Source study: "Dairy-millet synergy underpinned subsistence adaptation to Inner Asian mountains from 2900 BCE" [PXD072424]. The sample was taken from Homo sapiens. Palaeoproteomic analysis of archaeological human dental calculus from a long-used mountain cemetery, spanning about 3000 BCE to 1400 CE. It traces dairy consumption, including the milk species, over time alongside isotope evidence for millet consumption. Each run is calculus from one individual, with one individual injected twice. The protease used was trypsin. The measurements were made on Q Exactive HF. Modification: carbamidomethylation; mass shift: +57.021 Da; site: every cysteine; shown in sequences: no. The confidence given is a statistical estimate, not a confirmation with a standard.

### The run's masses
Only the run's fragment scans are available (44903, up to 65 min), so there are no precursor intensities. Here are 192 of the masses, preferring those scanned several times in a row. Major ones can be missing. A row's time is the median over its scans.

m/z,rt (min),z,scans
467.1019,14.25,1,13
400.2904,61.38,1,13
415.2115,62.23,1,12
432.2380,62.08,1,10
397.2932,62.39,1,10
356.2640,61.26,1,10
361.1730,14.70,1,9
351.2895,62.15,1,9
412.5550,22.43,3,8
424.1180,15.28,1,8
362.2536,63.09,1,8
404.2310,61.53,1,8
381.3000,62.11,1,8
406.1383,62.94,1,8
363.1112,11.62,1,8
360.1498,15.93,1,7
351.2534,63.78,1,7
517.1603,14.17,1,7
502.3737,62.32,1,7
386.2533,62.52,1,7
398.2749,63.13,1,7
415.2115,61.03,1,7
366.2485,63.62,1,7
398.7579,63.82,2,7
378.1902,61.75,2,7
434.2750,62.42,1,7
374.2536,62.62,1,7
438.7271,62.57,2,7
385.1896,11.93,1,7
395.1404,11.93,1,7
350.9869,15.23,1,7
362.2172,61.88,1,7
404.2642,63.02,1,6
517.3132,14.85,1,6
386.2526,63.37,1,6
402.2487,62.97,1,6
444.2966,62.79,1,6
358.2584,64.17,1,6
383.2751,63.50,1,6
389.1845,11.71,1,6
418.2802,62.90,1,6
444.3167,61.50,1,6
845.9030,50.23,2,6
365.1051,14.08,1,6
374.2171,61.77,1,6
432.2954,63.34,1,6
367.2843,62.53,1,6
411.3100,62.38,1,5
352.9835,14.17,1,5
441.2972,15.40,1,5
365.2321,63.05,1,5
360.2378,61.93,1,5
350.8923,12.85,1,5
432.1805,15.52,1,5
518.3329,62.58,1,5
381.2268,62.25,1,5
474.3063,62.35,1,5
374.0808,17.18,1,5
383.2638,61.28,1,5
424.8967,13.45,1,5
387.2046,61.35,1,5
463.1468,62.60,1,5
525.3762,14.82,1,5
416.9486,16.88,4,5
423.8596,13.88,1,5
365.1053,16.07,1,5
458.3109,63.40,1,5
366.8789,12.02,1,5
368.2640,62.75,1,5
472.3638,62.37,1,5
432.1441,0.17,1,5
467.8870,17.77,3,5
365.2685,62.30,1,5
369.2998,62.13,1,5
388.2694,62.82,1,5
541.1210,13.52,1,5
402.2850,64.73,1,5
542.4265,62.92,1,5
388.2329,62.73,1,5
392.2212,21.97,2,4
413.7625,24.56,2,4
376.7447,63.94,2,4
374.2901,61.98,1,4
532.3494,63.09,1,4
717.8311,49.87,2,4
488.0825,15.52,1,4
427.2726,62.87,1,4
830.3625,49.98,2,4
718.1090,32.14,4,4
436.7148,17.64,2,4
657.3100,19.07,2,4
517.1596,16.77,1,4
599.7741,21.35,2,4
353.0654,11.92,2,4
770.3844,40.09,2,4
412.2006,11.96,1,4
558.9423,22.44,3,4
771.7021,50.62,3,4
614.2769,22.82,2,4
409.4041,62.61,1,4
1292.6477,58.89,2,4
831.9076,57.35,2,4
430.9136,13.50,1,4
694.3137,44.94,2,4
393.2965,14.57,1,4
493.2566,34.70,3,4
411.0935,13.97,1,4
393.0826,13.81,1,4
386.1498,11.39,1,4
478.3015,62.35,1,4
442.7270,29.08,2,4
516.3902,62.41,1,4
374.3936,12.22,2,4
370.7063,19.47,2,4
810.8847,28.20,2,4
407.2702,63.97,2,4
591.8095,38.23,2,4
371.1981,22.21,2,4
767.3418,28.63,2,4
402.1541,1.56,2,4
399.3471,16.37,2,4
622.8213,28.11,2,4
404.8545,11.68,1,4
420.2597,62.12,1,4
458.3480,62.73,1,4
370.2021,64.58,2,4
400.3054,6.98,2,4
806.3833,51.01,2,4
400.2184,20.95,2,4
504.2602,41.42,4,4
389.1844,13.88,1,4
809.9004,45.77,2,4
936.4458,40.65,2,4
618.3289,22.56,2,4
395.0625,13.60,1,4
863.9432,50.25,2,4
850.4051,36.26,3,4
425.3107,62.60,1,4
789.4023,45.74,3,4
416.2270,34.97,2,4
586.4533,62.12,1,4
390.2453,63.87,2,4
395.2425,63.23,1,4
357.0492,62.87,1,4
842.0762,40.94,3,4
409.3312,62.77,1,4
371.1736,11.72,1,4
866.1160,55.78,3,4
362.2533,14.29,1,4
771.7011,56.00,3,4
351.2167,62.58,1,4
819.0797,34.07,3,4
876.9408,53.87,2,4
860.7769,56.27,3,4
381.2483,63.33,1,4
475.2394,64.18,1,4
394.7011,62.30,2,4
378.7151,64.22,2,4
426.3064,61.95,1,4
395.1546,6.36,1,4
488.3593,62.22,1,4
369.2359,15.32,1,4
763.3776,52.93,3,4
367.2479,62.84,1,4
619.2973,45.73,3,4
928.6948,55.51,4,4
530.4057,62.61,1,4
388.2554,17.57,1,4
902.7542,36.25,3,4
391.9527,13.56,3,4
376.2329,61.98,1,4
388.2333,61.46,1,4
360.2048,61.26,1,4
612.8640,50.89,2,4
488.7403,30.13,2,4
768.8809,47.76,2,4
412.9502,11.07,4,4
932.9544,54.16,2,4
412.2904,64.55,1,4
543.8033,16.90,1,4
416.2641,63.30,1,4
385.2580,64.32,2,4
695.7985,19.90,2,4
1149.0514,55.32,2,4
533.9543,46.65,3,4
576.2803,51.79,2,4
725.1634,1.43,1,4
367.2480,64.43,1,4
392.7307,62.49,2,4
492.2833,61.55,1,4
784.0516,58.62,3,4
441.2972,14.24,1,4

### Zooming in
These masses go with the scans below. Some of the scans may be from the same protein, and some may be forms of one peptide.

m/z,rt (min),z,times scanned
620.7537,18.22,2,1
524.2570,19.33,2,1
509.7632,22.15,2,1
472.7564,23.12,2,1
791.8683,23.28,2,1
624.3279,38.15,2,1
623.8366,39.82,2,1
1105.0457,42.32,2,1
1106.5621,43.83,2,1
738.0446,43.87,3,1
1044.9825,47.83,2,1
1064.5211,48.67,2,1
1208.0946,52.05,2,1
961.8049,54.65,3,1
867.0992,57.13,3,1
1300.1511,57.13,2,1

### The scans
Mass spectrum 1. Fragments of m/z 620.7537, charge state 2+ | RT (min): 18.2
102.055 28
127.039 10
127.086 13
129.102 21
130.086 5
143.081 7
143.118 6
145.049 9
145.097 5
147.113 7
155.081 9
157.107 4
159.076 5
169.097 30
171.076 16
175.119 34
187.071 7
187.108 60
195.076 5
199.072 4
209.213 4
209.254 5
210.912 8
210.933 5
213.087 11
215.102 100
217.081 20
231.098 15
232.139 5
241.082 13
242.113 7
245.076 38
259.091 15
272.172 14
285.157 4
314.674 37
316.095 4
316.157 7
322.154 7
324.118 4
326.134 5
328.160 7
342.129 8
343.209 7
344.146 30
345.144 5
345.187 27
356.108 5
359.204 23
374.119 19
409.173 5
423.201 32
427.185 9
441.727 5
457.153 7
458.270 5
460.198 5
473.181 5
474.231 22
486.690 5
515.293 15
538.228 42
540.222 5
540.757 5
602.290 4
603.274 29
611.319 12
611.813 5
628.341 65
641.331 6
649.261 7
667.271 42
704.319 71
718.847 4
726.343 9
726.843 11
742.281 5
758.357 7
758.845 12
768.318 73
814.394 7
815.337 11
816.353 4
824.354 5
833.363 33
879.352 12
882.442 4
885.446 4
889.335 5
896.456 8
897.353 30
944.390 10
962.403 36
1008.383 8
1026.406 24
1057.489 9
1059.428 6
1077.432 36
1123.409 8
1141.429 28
Assignment: VDEETEN[Deamidated]TM[Oxidation]R
Estimated probability: 99%
Lower-ranked matches: none found
Source protein: Collagen alpha-1(XII) chain (COL12A1, Q99715)
What each peak is: 175.12 is y1, 322.15 is y2, 423.20 is y3, 538.23 is y4, 667.27 is y5, 768.32 is y6, 897.35 is y7, 1026.41 is y8, 1141.43 is y9, 215.10 is b2, 344.15 is b3, 157.11 is y1-18, 359.20 is y3-64, 474.23 is y4-64, 603.27 is y5-64, 649.26 is y5-18, 704.32 is y6-64, 833.36 is y7-64, 879.35 is y7-18, 962.40 is y8-64, 1008.38 is y8-18, 1077.43 is y9-64, 1123.41 is y9-18, 326.13 is b3-18, 187.11 is a2, 356.11 is internal DEE-18, 374.12 is internal DEE, 102.06 is imm. E

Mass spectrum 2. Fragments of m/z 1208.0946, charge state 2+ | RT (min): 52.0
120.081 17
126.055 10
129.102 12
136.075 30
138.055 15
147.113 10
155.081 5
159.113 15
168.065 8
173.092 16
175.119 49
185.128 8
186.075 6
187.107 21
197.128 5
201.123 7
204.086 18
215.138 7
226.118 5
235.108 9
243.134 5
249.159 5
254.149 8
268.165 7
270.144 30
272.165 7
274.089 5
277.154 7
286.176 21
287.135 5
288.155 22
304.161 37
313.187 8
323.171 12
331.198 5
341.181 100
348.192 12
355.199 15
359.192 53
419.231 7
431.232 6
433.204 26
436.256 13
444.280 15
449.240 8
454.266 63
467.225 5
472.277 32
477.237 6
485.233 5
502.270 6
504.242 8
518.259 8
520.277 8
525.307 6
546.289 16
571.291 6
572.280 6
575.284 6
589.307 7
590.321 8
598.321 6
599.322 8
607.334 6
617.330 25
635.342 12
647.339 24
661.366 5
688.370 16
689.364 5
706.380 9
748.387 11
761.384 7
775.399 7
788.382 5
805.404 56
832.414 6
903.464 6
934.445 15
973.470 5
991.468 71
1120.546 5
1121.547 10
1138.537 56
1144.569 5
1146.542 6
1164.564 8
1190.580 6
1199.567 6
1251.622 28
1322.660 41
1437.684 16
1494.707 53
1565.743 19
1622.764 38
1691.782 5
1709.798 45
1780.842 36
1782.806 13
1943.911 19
Assignment: SVTALYASGAGDALFGEGTTLEER
Estimated probability: 99%
Lower-ranked matches: none found
Source protein: Collagen alpha-1(XII) chain (COL12A1, Q99715)
What each peak is: 175.12 is y1, 304.16 is y2, 433.20 is y3, 546.29 is y4, 647.34 is y5, 748.39 is y6, 805.40 is y7, 934.45 is y8, 991.47 is y9, 1138.54 is y10, 1251.62 is y11, 1322.66 is y12, 1437.68 is y13, 1494.71 is y14, 1565.74 is y15, 1622.76 is y16, 1709.80 is y17, 1780.84 is y18, 1943.91 is y19, 187.11 is b2, 288.16 is b3, 359.19 is b4, 472.28 is b5, 635.34 is b6, 706.38 is b7, 287.14 is y2-17, 788.38 is y7-17, 1691.78 is y17-18, 270.14 is b3-18, 341.18 is b4-18, 454.27 is b5-18, 617.33 is b6-18, 688.37 is b7-18, 775.40 is b8-18, 832.41 is b9-18, 903.46 is b10-18, 1146.54 is b13-18, 159.11 is a2, 331.20 is a4, 444.28 is a5, 1199.57 is prec-17^2+, 155.08 is internal TA-18, 173.09 is internal TA, 185.13 is internal AL, 197.13 is internal TL-18, 201.12 is internal VT, 215.14 is internal TL, 235.11 is internal YA, 243.13 is internal LE, 249.16 is internal LY-28, 268.17 is internal TAL-18, 277.15 is internal LY, 286.18 is internal TAL, 348.19 is internal ALY, 419.23 is internal ALYA, 449.24 is internal TALY, 120.08 is imm. F, 136.08 is imm. Y

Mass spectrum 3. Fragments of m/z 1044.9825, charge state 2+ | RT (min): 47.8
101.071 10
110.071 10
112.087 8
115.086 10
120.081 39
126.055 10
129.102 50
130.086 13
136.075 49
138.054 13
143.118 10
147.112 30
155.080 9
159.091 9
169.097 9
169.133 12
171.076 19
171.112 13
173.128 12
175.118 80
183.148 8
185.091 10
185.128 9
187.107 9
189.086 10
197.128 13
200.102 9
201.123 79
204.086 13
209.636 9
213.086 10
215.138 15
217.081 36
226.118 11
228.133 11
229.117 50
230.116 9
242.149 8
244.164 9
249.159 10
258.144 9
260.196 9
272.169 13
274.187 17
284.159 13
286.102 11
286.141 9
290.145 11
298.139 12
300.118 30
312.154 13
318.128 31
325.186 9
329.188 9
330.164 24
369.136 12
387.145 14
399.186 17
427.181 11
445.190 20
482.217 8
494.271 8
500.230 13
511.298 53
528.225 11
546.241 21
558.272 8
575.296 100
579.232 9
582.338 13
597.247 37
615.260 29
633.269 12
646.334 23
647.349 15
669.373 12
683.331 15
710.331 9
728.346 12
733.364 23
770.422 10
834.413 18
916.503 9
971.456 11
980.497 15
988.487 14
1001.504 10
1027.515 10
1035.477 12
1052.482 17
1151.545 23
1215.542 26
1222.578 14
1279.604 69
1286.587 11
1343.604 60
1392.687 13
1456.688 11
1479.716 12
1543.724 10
Assignment: DITDTSIGAYW[Dioxidation]TSAP[Oxidation]GMVR
Estimated probability: 80%
Lower-ranked matches: DITDTSIGAYW[Dioxidation]TSAPGM[Oxidation]VR (10%)
Too few site-determining ions to place the modification firmly.
Source protein: Collagen alpha-1(XII) chain (COL12A1, Q99715)
What each peak is, assuming the first: 175.12 is y1, 274.19 is y2, 575.30 is y5, 646.33 is y6, 733.36 is y7, 834.41 is y8, 1052.48 is y9, 1215.54 is y10, 1286.59 is y11, 1343.60 is y12, 1456.69 is y13, 1543.72 is y14, 229.12 is b2, 330.16 is b3, 445.19 is b4, 546.24 is b5, 633.27 is b6, 558.27 is y5-17, 312.15 is b3-18, 427.18 is b4-18, 528.23 is b5-18, 615.26 is b6-18, 728.35 is b7-18, 201.12 is a2, 143.12 is internal IG-28, 171.08 is internal P[Oxidation]G, 171.11 is internal IG, 185.09 is internal AP[Oxidation], 189.09 is internal TS, 197.13 is internal IT-18, 215.14 is internal IT, 217.08 is internal TD, 242.15 is internal IGA, 258.14 is internal SIG, 300.12 is internal TDT-18, 318.13 is internal TDT, 112.09 is imm. R-17, 136.08 is imm. Y, 159.09 is imm. W

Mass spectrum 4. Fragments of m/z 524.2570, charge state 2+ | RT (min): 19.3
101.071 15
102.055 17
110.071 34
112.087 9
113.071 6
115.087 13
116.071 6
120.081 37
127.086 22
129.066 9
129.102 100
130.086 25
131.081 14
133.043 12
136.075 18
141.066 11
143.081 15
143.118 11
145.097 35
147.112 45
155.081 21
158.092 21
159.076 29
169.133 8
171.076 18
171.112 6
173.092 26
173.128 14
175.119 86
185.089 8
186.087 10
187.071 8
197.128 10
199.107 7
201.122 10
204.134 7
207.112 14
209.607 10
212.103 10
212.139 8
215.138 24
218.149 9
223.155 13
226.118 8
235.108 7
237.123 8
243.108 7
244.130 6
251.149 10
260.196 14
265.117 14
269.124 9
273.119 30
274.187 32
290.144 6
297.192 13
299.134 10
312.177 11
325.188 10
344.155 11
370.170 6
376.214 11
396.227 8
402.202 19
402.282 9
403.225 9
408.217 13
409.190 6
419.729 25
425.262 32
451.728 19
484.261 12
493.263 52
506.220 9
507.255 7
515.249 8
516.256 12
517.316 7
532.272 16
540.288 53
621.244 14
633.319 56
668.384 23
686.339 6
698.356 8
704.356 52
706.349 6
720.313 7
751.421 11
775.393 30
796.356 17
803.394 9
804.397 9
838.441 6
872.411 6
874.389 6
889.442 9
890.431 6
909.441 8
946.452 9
Assignment: TGNAATEEVR
Estimated probability: 99%
Lower-ranked matches: none found
Source protein: Collagen alpha-1(XII) chain (COL12A1, Q99715)
What each peak is: 175.12 is y1, 274.19 is y2, 403.23 is y3, 532.27 is y4, 633.32 is y5, 704.36 is y6, 775.39 is y7, 889.44 is y8, 946.45 is y9, 159.08 is b2, 273.12 is b3, 344.16 is b4, 158.09 is y1-17, 686.34 is y6-18, 872.41 is y8-17, 141.07 is b2-18, 131.08 is a2, 515.25 is prec-18^2+, 226.12 is internal AAT-18, 243.11 is internal GNA, 244.13 is internal AAT, 102.06 is imm. E, 112.09 is imm. R-17

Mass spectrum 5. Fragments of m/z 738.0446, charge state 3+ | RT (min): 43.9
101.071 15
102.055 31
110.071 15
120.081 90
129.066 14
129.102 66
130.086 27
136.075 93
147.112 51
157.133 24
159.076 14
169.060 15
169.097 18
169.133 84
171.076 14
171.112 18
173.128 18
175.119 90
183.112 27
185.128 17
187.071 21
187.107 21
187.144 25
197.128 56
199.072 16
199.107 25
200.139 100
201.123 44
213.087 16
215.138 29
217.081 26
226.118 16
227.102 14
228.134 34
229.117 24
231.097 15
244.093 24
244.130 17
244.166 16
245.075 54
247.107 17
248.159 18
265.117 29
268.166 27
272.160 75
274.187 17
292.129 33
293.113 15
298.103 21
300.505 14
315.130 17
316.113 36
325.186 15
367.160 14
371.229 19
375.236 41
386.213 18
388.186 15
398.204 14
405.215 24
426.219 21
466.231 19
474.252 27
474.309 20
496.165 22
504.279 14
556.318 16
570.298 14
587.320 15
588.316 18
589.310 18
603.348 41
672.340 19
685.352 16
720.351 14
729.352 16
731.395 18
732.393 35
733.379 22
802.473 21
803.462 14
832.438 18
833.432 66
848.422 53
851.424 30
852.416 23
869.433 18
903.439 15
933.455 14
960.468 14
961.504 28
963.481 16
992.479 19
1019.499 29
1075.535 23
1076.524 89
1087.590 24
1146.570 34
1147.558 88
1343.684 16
Assignment: QYLVTYTPVAGGETQ[Deamidated]EVTVR
Estimated probability: 98%
Lower-ranked matches: none found
Source protein: Collagen alpha-1(XII) chain (COL12A1, Q99715)
What each peak is: 175.12 is y1, 274.19 is y2, 375.24 is y3, 474.31 is y4, 603.35 is y5, 732.39 is y6, 833.43 is y7, 1019.50 is y9, 1076.52 is y10, 1147.56 is y11, 1343.68 is y13, 672.34 is y13^2+, 292.13 is b2, 405.22 is b3, 504.28 is b4, 869.43 is b7, 388.19 is b3-17, 587.32 is b5-18, 851.42 is b7-18, 852.42 is b7-17, 101.07 is a1, 228.13 is internal VAG, 244.09 is internal GGE, 268.17 is internal PVA, 315.13 is internal AGGE, 325.19 is internal PVAG, 102.06 is imm. E, 136.08 is imm. Y

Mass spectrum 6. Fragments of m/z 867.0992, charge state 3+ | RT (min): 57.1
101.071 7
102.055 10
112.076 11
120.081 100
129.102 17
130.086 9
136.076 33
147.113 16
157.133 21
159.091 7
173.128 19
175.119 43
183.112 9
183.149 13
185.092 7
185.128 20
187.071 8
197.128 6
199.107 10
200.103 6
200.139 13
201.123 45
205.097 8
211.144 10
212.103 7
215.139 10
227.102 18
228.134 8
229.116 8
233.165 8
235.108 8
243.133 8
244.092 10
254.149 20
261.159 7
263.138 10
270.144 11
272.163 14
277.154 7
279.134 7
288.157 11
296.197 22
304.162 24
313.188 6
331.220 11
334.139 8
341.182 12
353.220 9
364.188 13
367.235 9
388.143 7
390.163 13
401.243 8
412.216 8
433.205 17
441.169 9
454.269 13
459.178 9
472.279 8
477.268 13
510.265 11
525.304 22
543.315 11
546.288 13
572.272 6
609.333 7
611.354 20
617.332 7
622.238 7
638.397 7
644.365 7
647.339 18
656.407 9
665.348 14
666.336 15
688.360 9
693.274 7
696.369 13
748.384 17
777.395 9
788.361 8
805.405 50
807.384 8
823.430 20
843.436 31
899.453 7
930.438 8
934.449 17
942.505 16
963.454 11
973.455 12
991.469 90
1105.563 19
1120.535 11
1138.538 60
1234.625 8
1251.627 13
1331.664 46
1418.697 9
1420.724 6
Against scan 2, this peptide measures about 184.10 Da heavier. Recurring here: that scan's y4, y5, y6, y7, y8, y9, y10 and y11.
Assignment: ALSVTALYASGAGDALFGEGTTLEER
Estimated probability: 99%
Lower-ranked matches: none found
Source protein: Collagen alpha-1(XII) chain (COL12A1, Q99715)
What each peak is: 175.12 is y1, 304.16 is y2, 433.21 is y3, 546.29 is y4, 647.34 is y5, 748.38 is y6, 805.41 is y7, 934.45 is y8, 991.47 is y9, 1138.54 is y10, 1251.63 is y11, 185.13 is b2, 272.16 is b3, 472.28 is b5, 543.32 is b6, 973.46 is y9-18, 1120.54 is y10-18, 963.45 is y19-18^2+, 254.15 is b3-18, 353.22 is b4-18, 454.27 is b5-18, 525.30 is b6-18, 157.13 is a2, 173.13 is internal LS-28, 183.11 is internal LS-18, 187.07 is internal DA, 197.13 is internal TL-18, 201.12 is internal LS, 205.10 is internal FG, 215.14 is internal TL, 233.17 is internal LF-28, 235.11 is internal YA, 243.13 is internal LE, 244.09 is internal AGD, 261.16 is internal LF, 270.14 is internal SVT-18, 277.15 is internal LY, 288.16 is internal SVT, 334.14 is internal FGE, 401.24 is internal LSVT, 102.06 is imm. E, 120.08 is imm. F, 136.08 is imm. Y

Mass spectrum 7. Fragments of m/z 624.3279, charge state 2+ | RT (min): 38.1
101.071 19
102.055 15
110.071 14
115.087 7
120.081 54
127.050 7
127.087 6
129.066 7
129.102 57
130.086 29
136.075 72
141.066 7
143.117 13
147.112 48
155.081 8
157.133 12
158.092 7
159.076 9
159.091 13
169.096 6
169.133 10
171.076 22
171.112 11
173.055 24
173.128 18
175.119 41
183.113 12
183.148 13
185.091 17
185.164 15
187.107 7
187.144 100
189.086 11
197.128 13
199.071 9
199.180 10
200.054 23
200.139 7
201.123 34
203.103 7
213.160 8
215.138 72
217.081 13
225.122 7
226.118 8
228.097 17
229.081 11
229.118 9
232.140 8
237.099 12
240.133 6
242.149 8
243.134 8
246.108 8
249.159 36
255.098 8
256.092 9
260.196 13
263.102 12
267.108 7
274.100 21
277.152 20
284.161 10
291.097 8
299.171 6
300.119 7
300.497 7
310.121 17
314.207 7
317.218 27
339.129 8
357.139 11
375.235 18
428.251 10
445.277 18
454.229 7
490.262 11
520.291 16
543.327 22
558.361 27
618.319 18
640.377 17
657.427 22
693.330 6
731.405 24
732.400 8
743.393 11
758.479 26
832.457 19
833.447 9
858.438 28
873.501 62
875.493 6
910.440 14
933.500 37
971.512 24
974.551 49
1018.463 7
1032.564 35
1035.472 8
Assignment: GDTTN[Deamidated]TVLQGLK
Estimated probability: 99%
Lower-ranked matches: none found
Source protein: Collagen alpha-1(XII) chain (COL12A1, Q99715)
What each peak is: 147.11 is y1, 260.20 is y2, 317.22 is y3, 445.28 is y4, 558.36 is y5, 657.43 is y6, 758.48 is y7, 873.50 is y8, 974.55 is y9, 173.06 is b2, 274.10 is b3, 129.10 is y1-18, 130.09 is y1-17, 428.25 is y4-17, 256.09 is b3-18, 357.14 is b4-18, 246.11 is a3, 299.17 is internal LQG, 314.21 is internal TVL, 101.07 is imm. Q

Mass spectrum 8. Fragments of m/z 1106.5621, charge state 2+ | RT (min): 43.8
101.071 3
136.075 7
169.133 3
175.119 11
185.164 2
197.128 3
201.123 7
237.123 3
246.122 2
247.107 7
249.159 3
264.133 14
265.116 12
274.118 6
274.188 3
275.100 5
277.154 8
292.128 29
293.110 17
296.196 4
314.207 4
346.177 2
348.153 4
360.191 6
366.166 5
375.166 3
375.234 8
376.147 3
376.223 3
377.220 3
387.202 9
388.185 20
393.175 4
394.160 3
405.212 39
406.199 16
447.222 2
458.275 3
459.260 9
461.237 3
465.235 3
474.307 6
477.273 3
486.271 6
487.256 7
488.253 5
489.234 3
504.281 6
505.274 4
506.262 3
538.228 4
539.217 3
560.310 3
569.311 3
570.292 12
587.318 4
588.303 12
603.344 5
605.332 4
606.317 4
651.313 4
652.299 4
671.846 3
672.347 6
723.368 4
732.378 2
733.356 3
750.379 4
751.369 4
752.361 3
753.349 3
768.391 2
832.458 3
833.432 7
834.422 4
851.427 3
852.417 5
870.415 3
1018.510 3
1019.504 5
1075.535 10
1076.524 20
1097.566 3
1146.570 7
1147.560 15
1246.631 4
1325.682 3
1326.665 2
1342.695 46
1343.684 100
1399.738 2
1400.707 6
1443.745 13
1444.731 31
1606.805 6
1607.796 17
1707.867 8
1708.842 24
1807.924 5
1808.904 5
The same neutral mass as scan 5, in a different charge state and at about the same time. Shared peaks include scan 5's y5, y6, y7, y9, y10, y11, y13 and y13^2+.
Assignment: QYLVTYTPVAGGETQ[Deamidated]EVTVR
Estimated probability: 98%
Lower-ranked matches: none found
Source protein: Collagen alpha-1(XII) chain (COL12A1, Q99715)
What each peak is: 175.12 is y1, 274.19 is y2, 375.23 is y3, 474.31 is y4, 603.34 is y5, 732.38 is y6, 833.43 is y7, 1019.50 is y9, 1076.52 is y10, 1147.56 is y11, 1246.63 is y12, 1343.68 is y13, 672.35 is y13^2+, 1444.73 is y14, 1607.80 is y15, 1708.84 is y16, 1807.92 is y17, 292.13 is b2, 405.21 is b3, 504.28 is b4, 605.33 is b5, 768.39 is b6, 1325.68 is y13-18, 1326.67 is y13-17, 274.12 is b2-18, 275.10 is b2-17, 387.20 is b3-18, 388.19 is b3-17, 486.27 is b4-18, 487.26 is b4-17, 587.32 is b5-18, 588.30 is b5-17, 750.38 is b6-18, 751.37 is b6-17, 851.43 is b7-18, 852.42 is b7-17, 101.07 is a1, 264.13 is a2, 377.22 is a3, 1097.57 is prec-18^2+, 169.13 is internal PV-28, 197.13 is internal PV, 201.12 is internal VT, 249.16 is internal YL-28, 277.15 is internal YL, 296.20 is internal LVT-18, 314.21 is internal LVT, 348.15 is internal TYT-18, 366.17 is internal TYT, 376.22 is internal YLV, 461.24 is internal YTPV, 465.24 is internal VTYT, 477.27 is internal YLVT, 136.08 is imm. Y

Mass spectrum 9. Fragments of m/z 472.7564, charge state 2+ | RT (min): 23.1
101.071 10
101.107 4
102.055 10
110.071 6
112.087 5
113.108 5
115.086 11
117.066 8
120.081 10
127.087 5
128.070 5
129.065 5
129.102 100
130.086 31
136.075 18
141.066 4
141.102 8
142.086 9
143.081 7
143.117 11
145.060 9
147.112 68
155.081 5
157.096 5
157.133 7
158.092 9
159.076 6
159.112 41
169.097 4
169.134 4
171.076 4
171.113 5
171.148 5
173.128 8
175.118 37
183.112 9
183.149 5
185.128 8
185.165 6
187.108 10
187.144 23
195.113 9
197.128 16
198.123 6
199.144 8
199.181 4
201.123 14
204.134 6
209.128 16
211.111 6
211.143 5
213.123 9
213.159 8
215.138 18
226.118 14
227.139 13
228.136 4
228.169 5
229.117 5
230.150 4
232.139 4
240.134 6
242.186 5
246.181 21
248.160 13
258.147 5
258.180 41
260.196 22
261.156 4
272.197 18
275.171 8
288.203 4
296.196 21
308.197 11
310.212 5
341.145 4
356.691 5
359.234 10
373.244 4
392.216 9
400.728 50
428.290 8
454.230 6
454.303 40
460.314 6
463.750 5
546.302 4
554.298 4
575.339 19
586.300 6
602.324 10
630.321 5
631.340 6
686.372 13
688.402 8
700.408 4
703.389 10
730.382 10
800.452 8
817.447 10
Assignment: GSPQDLVTK
Estimated probability: 85%
Lower-ranked matches: none found
Source protein: Collagen alpha-1(XII) chain (COL12A1, Q99715)
What each peak is: 147.11 is y1, 248.16 is y2, 460.31 is y4, 575.34 is y5, 800.45 is y7, 400.73 is y7^2+, 145.06 is b2, 129.10 is y1-18, 130.09 is y1-17, 230.15 is y2-18, 686.37 is y6-17, 392.22 is y7-17^2+, 117.07 is a2, 463.75 is prec-18^2+, 341.15 is internal PQD, 454.23 is internal PQDL, 101.07 is imm. Q, 101.11 is imm. K

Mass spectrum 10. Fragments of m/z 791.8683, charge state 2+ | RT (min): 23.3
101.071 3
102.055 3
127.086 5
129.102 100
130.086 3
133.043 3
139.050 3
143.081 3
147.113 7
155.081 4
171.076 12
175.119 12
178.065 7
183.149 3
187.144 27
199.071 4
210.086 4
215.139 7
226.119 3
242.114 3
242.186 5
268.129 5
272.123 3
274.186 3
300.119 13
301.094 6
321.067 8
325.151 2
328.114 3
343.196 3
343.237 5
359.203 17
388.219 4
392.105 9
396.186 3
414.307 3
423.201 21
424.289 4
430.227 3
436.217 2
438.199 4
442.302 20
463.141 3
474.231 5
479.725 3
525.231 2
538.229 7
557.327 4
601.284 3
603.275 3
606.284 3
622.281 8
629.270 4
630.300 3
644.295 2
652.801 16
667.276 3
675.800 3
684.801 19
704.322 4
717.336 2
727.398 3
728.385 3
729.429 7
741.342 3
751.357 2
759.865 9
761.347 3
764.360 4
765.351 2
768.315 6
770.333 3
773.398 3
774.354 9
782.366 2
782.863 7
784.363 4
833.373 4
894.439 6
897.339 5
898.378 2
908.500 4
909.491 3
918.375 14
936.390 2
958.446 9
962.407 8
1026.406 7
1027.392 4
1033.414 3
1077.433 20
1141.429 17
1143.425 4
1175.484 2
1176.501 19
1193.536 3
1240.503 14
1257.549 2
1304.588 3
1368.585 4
Against scan 1, the neutral mass is about 342.23 Da heavier. Recurring here: that scan's y1, y3, y4, y5, y6, y8 and y9. Shifted by that mass: scan 1's b2 to 557.33 (b5 here).
Assignment: TLKVDEETEN[Deamidated]TM[Oxidation]R
Estimated probability: 99%
Lower-ranked matches: none found
Source protein: Collagen alpha-1(XII) chain (COL12A1, Q99715)
What each peak is: 175.12 is y1, 423.20 is y3, 538.23 is y4, 667.28 is y5, 768.32 is y6, 1026.41 is y8, 1141.43 is y9, 1240.50 is y10, 1368.59 is y11, 684.80 is y11^2+, 741.34 is y12^2+, 215.14 is b2, 343.24 is b3, 442.30 is b4, 557.33 is b5, 359.20 is y3-64, 474.23 is y4-64, 603.28 is y5-64, 704.32 is y6-64, 962.41 is y8-64, 1077.43 is y9-64, 1176.50 is y10-64, 1304.59 is y11-64, 652.80 is y11-64^2+, 675.80 is y11-18^2+, 424.29 is b4-18, 622.28 is b11-18^2+, 187.14 is a2, 414.31 is a4, 759.87 is prec-64^2+, 782.86 is prec-18^2+, 343.20 is internal KVD, 102.06 is imm. E

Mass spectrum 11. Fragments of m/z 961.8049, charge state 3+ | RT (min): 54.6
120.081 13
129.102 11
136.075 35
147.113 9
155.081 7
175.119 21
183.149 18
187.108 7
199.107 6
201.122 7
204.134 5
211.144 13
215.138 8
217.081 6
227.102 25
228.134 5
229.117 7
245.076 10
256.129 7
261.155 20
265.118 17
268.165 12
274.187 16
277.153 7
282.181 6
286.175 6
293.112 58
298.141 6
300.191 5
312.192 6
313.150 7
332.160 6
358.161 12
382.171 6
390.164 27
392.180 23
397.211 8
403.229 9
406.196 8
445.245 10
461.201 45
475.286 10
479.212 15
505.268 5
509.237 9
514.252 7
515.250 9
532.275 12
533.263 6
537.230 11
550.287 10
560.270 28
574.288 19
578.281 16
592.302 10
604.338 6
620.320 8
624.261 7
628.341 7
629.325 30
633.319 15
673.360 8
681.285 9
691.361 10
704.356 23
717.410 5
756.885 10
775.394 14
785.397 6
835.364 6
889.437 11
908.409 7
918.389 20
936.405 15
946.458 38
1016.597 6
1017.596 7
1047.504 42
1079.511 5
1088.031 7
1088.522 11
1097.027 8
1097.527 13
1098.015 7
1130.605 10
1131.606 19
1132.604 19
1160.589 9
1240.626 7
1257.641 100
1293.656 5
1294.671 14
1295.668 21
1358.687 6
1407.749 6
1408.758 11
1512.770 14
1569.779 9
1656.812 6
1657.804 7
Against scan 4, the neutral mass is about 1835.89 Da heavier. Shared peaks include scan 4's y2, y3, y4, y5, y6, y7, y8 and y9.
Assignment: YEVSVIPEYFSGPGTPLTGNAATEEVR
Estimated probability: 99%
Lower-ranked matches: none found
Source protein: Collagen alpha-1(XII) chain (COL12A1, Q99715)
What each peak is: 175.12 is y1, 274.19 is y2, 403.23 is y3, 532.28 is y4, 633.32 is y5, 704.36 is y6, 775.39 is y7, 889.44 is y8, 946.46 is y9, 1047.50 is y10, 1160.59 is y11, 1257.64 is y12, 629.33 is y12^2+, 1358.69 is y13, 1512.77 is y15, 756.89 is y15^2+, 1569.78 is y16, 785.40 is y16^2+, 1656.81 is y17, 1097.03 is y21^2+, 293.11 is b2, 392.18 is b3, 479.21 is b4, 578.28 is b5, 691.36 is b6, 515.25 is y4-17, 1240.63 is y12-17, 620.32 is y12-18^2+, 461.20 is b4-18, 560.27 is b5-18, 673.36 is b6-18, 265.12 is a2, 550.29 is a5, 155.08 is internal GP, 183.15 is internal IP-28, 187.11 is internal VS, 199.11 is internal TP, 201.12 is internal EV-28, 211.14 is internal IP, 215.14 is internal LT, 227.10 is internal PE, 229.12 is internal EV, 256.13 is internal PGT, 268.17 is internal VSV-18, 282.18 is internal SVI-18, 286.18 is internal VSV, 300.19 is internal SVI, 312.19 is internal TPL, 313.15 is internal GPGT, 358.16 is internal EEV, 390.16 is internal PEY, 537.23 is internal PEYF, 624.26 is internal PEYFS, 681.29 is internal PEYFSG, 120.08 is imm. F, 136.08 is imm. Y, 1097.53 is y21^2+ M+1, 1657.80 is y17 M+1

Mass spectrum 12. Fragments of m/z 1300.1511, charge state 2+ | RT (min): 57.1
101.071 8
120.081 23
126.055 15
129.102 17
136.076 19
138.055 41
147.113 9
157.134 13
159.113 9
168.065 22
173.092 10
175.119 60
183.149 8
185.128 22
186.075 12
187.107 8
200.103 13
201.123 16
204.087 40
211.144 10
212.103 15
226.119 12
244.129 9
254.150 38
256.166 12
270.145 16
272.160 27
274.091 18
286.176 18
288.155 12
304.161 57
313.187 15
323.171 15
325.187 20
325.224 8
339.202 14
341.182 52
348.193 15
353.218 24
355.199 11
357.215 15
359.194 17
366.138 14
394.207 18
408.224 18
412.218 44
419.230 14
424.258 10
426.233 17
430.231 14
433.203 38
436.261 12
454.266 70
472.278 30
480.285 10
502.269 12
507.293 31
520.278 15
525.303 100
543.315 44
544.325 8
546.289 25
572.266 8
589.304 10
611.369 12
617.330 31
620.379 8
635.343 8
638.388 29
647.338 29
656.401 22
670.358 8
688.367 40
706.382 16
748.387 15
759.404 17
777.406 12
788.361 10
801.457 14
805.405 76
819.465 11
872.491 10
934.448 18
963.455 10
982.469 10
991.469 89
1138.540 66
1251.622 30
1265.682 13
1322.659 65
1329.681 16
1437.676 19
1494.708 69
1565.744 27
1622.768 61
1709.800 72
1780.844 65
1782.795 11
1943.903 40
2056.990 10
Same neutral mass as scan 6, at another charge and at about the same time. Recurring here: that scan's y4, y5, y6, y7, y8, y9, y10 and y11.
Assignment: ALSVTALYASGAGDALFGEGTTLEER
Estimated probability: 99%
Lower-ranked matches: none found
Source protein: Collagen alpha-1(XII) chain (COL12A1, Q99715)
What each peak is: 175.12 is y1, 304.16 is y2, 433.20 is y3, 546.29 is y4, 647.34 is y5, 748.39 is y6, 805.41 is y7, 934.45 is y8, 991.47 is y9, 1138.54 is y10, 1251.62 is y11, 1322.66 is y12, 1437.68 is y13, 1494.71 is y14, 1565.74 is y15, 1622.77 is y16, 1709.80 is y17, 1780.84 is y18, 1943.90 is y19, 2056.99 is y20, 185.13 is b2, 272.16 is b3, 472.28 is b5, 543.32 is b6, 656.40 is b7, 819.47 is b8, 963.46 is y19-18^2+, 254.15 is b3-18, 353.22 is b4-18, 454.27 is b5-18, 525.30 is b6-18, 638.39 is b7-18, 801.46 is b8-18, 872.49 is b9-18, 157.13 is a2, 159.11 is internal SV-28, 173.09 is internal TA, 187.11 is internal SV, 201.12 is internal LS, 270.15 is internal SVT-18, 286.18 is internal TAL, 288.16 is internal SVT, 348.19 is internal ALY, 359.19 is internal SVTA, 419.23 is internal ALYA, 120.08 is imm. F, 136.08 is imm. Y

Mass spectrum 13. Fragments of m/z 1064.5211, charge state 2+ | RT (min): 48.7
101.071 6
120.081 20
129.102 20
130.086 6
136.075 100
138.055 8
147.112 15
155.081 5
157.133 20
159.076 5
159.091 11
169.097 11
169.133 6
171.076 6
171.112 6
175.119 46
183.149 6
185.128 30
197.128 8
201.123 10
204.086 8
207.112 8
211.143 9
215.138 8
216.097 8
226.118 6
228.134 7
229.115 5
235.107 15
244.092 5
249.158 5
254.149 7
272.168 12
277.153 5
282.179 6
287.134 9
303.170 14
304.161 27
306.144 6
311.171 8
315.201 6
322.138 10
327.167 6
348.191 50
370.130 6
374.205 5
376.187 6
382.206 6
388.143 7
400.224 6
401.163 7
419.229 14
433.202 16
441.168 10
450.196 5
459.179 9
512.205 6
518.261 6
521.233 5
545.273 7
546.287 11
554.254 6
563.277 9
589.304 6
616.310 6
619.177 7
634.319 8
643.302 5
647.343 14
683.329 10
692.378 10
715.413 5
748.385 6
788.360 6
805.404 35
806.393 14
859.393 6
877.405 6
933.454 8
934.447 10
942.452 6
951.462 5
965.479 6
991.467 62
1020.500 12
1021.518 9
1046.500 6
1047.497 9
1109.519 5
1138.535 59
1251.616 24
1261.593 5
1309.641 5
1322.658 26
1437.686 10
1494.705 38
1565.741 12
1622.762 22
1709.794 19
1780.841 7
Relative to scan 2, this peptide measures about 287.15 Da lighter. The peaks in common include scan 2's y11, y12, y13, y14, y15, y16, y17 and y18. Shifted by that mass: scan 2's b5 to 185.13 (b2 here), b6 to 348.19 (b3 here), b7 to 419.23 (b4 here).
Assignment: ALYASGAGDALFGEGTTLEER
Estimated probability: 90%
Lower-ranked matches: none found
Source protein: Collagen alpha-1(XII) chain (COL12A1, Q99715)
What each peak is: 175.12 is y1, 304.16 is y2, 433.20 is y3, 546.29 is y4, 748.39 is y6, 805.40 is y7, 934.45 is y8, 991.47 is y9, 1138.54 is y10, 1251.62 is y11, 1322.66 is y12, 1437.69 is y13, 1494.71 is y14, 1565.74 is y15, 1622.76 is y16, 1709.79 is y17, 1780.84 is y18, 185.13 is b2, 348.19 is b3, 419.23 is b4, 563.28 is b6, 634.32 is b7, 877.41 is b10, 287.13 is y2-17, 545.27 is b6-18, 616.31 is b7-18, 788.36 is b9-18, 859.39 is b10-18, 157.13 is a2, 159.08 is internal AS, 197.13 is internal TL-18, 207.11 is internal YA-28, 215.14 is internal TL, 216.10 is internal ASG, 235.11 is internal YA, 244.09 is internal AGD, 249.16 is internal LY-28, 277.15 is internal LY, 322.14 is internal YAS, 120.08 is imm. F, 136.08 is imm. Y

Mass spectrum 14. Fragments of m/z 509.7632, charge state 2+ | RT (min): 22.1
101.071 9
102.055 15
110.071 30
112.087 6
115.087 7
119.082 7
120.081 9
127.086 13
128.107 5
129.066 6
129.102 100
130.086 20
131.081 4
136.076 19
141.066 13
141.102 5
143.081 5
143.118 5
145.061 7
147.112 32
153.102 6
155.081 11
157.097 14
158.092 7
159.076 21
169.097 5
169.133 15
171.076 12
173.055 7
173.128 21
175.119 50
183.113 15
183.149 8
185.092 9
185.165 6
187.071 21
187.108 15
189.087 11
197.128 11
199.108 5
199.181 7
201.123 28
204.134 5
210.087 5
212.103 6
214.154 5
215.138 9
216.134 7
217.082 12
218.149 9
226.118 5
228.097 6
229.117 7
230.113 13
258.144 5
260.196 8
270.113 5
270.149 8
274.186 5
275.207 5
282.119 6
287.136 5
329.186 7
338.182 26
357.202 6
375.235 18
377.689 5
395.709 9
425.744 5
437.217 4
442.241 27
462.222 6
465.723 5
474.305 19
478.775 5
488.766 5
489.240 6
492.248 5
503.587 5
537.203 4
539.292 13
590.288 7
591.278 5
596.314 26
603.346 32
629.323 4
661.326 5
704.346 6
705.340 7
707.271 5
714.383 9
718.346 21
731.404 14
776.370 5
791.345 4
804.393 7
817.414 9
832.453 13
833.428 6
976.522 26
Compared with scan 8, this peptide measures about 1193.60 Da lighter. The peaks in common include scan 8's y1, y2, y3, y4 and y5.
Assignment: GETQEVTVR
Estimated probability: 99%
Lower-ranked matches: none found
Source protein: Collagen alpha-1(XII) chain (COL12A1, Q99715)
What each peak is: 175.12 is y1, 274.19 is y2, 375.24 is y3, 474.31 is y4, 603.35 is y5, 731.40 is y6, 832.45 is y7, 187.07 is b2, 158.09 is y1-17, 714.38 is y6-17, 357.20 is y6-18^2+, 159.08 is a2, 101.07 is imm. Q, 102.06 is imm. E, 112.09 is imm. R-17

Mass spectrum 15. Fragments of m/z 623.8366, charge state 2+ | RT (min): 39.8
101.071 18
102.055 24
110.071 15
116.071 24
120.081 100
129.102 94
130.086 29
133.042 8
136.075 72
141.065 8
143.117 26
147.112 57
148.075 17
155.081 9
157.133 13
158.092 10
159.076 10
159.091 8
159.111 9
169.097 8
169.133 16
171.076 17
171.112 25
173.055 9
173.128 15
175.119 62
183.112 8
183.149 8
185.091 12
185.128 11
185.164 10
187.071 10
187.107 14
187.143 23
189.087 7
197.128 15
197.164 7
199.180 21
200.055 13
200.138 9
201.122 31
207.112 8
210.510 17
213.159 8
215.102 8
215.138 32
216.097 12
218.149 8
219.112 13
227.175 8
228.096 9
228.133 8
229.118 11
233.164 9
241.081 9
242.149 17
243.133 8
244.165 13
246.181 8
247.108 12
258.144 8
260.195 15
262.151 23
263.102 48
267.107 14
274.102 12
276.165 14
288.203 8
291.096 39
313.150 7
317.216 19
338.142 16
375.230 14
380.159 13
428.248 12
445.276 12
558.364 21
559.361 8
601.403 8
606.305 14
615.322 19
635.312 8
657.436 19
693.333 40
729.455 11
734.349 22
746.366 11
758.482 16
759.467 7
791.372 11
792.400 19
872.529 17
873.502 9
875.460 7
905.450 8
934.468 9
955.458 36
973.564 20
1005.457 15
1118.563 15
Against scan 7, this peptide measures about 0.98 Da lighter. The peaks in common include that scan's b3, y1, y2, y3, y4, y5, y6 and y7. Shifted by that mass: that scan's y8 to 872.53, y9 to 973.56.
Assignment: GDTTNTVLQGLK
Estimated probability: 99%
Lower-ranked matches: none found
Source protein: Collagen alpha-1(XII) chain (COL12A1, Q99715)
What each peak is: 147.11 is y1, 260.20 is y2, 317.22 is y3, 445.28 is y4, 558.36 is y5, 657.44 is y6, 758.48 is y7, 872.53 is y8, 973.56 is y9, 173.06 is b2, 274.10 is b3, 129.10 is y1-18, 130.09 is y1-17, 428.25 is y4-17, 615.32 is prec-17^2+, 101.07 is imm. Q

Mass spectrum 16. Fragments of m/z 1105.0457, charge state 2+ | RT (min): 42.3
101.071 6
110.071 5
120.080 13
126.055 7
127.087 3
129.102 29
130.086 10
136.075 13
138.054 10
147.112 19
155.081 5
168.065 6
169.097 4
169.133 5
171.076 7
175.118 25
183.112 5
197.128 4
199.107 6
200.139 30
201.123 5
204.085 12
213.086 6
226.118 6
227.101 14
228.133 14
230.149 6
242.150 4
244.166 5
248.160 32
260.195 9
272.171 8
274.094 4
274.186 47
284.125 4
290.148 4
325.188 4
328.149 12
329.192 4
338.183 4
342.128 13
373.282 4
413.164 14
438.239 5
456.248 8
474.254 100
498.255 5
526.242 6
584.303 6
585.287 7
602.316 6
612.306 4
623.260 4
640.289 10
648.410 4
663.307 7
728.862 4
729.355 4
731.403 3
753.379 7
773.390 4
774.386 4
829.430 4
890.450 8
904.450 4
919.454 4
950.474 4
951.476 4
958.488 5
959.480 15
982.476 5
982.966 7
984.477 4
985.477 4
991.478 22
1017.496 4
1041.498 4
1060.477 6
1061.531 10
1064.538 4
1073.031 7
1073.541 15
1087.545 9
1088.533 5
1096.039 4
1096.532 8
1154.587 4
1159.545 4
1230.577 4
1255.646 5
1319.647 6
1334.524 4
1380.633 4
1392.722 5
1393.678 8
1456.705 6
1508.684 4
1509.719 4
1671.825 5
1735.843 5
Assignment: NLPEDAIHTM[Oxidation]IENLQPETK
Estimated probability: 99%
Lower-ranked matches: none found
Source protein: Collagen alpha-1(XII) chain (COL12A1, Q99715)
What each peak is: 147.11 is y1, 248.16 is y2, 474.25 is y4, 602.32 is y5, 829.43 is y7, 958.49 is y8, 1319.65 is y11, 1456.71 is y12, 728.86 is y12^2+, 228.13 is b2, 325.19 is b3, 640.29 is b6, 753.38 is b7, 890.45 is b8, 991.48 is b9, 1380.63 is b12, 1735.84 is b15, 129.10 is y1-18, 130.09 is y1-17, 230.15 is y2-18, 456.25 is y4-18, 584.30 is y5-18, 585.29 is y5-17, 1255.65 is y11-64, 982.48 is y17-18^2+, 982.97 is y17-17^2+, 623.26 is b6-17, 1671.83 is b15-64, 200.14 is a2, 1096.04 is prec-18^2+, 1096.53 is prec-17^2+, 199.11 is internal PE-28, 226.12 is internal QP, 227.10 is internal PE, 242.15 is internal LQ, 328.15 is internal PET, 342.13 is internal PED, 413.16 is internal PEDA, 663.31 is internal PEDAIH, 101.07 is imm. Q, 110.07 is imm. H

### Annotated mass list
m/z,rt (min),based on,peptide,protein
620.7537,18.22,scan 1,VDEETEN[Deamidated]TM[Oxidation]R,COL12A1
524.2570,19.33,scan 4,TGNAATEEVR,COL12A1
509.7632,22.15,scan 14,GETQEVTVR,COL12A1
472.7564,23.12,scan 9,GSPQDLVTK,COL12A1
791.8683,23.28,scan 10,TLKVDEETEN[Deamidated]TM[Oxidation]R,COL12A1
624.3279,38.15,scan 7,GDTTN[Deamidated]TVLQGLK,COL12A1
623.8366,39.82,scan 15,GDTTNTVLQGLK,COL12A1
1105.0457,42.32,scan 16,NLPEDAIHTM[Oxidation]IENLQPETK,COL12A1
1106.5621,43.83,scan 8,QYLVTYTPVAGGETQ[Deamidated]EVTVR,COL12A1
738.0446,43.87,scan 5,QYLVTYTPVAGGETQ[Deamidated]EVTVR,COL12A1
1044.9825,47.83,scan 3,DITDTSIGAYW[Dioxidation]TSAP[Oxidation]GMVR (site uncertain),COL12A1
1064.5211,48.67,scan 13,ALYASGAGDALFGEGTTLEER,COL12A1
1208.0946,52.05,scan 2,SVTALYASGAGDALFGEGTTLEER,COL12A1
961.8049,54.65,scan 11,YEVSVIPEYFSGPGTPLTGNAATEEVR,COL12A1
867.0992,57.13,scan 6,ALSVTALYASGAGDALFGEGTTLEER,COL12A1
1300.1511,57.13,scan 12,ALSVTALYASGAGDALFGEGTTLEER,COL12A1

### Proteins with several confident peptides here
- Scans 1, 2, 3, 4, 5, 6, 7, 8, 9, 10, 11, 12, 13, 14, 15 and 16: 13 peptides of Collagen alpha-1(XII) chain (COL12A1, Q99715). These scans cover residues 788-814, 843-874, 880-933, 952-970 and 1001-1013 of its 3063 residues.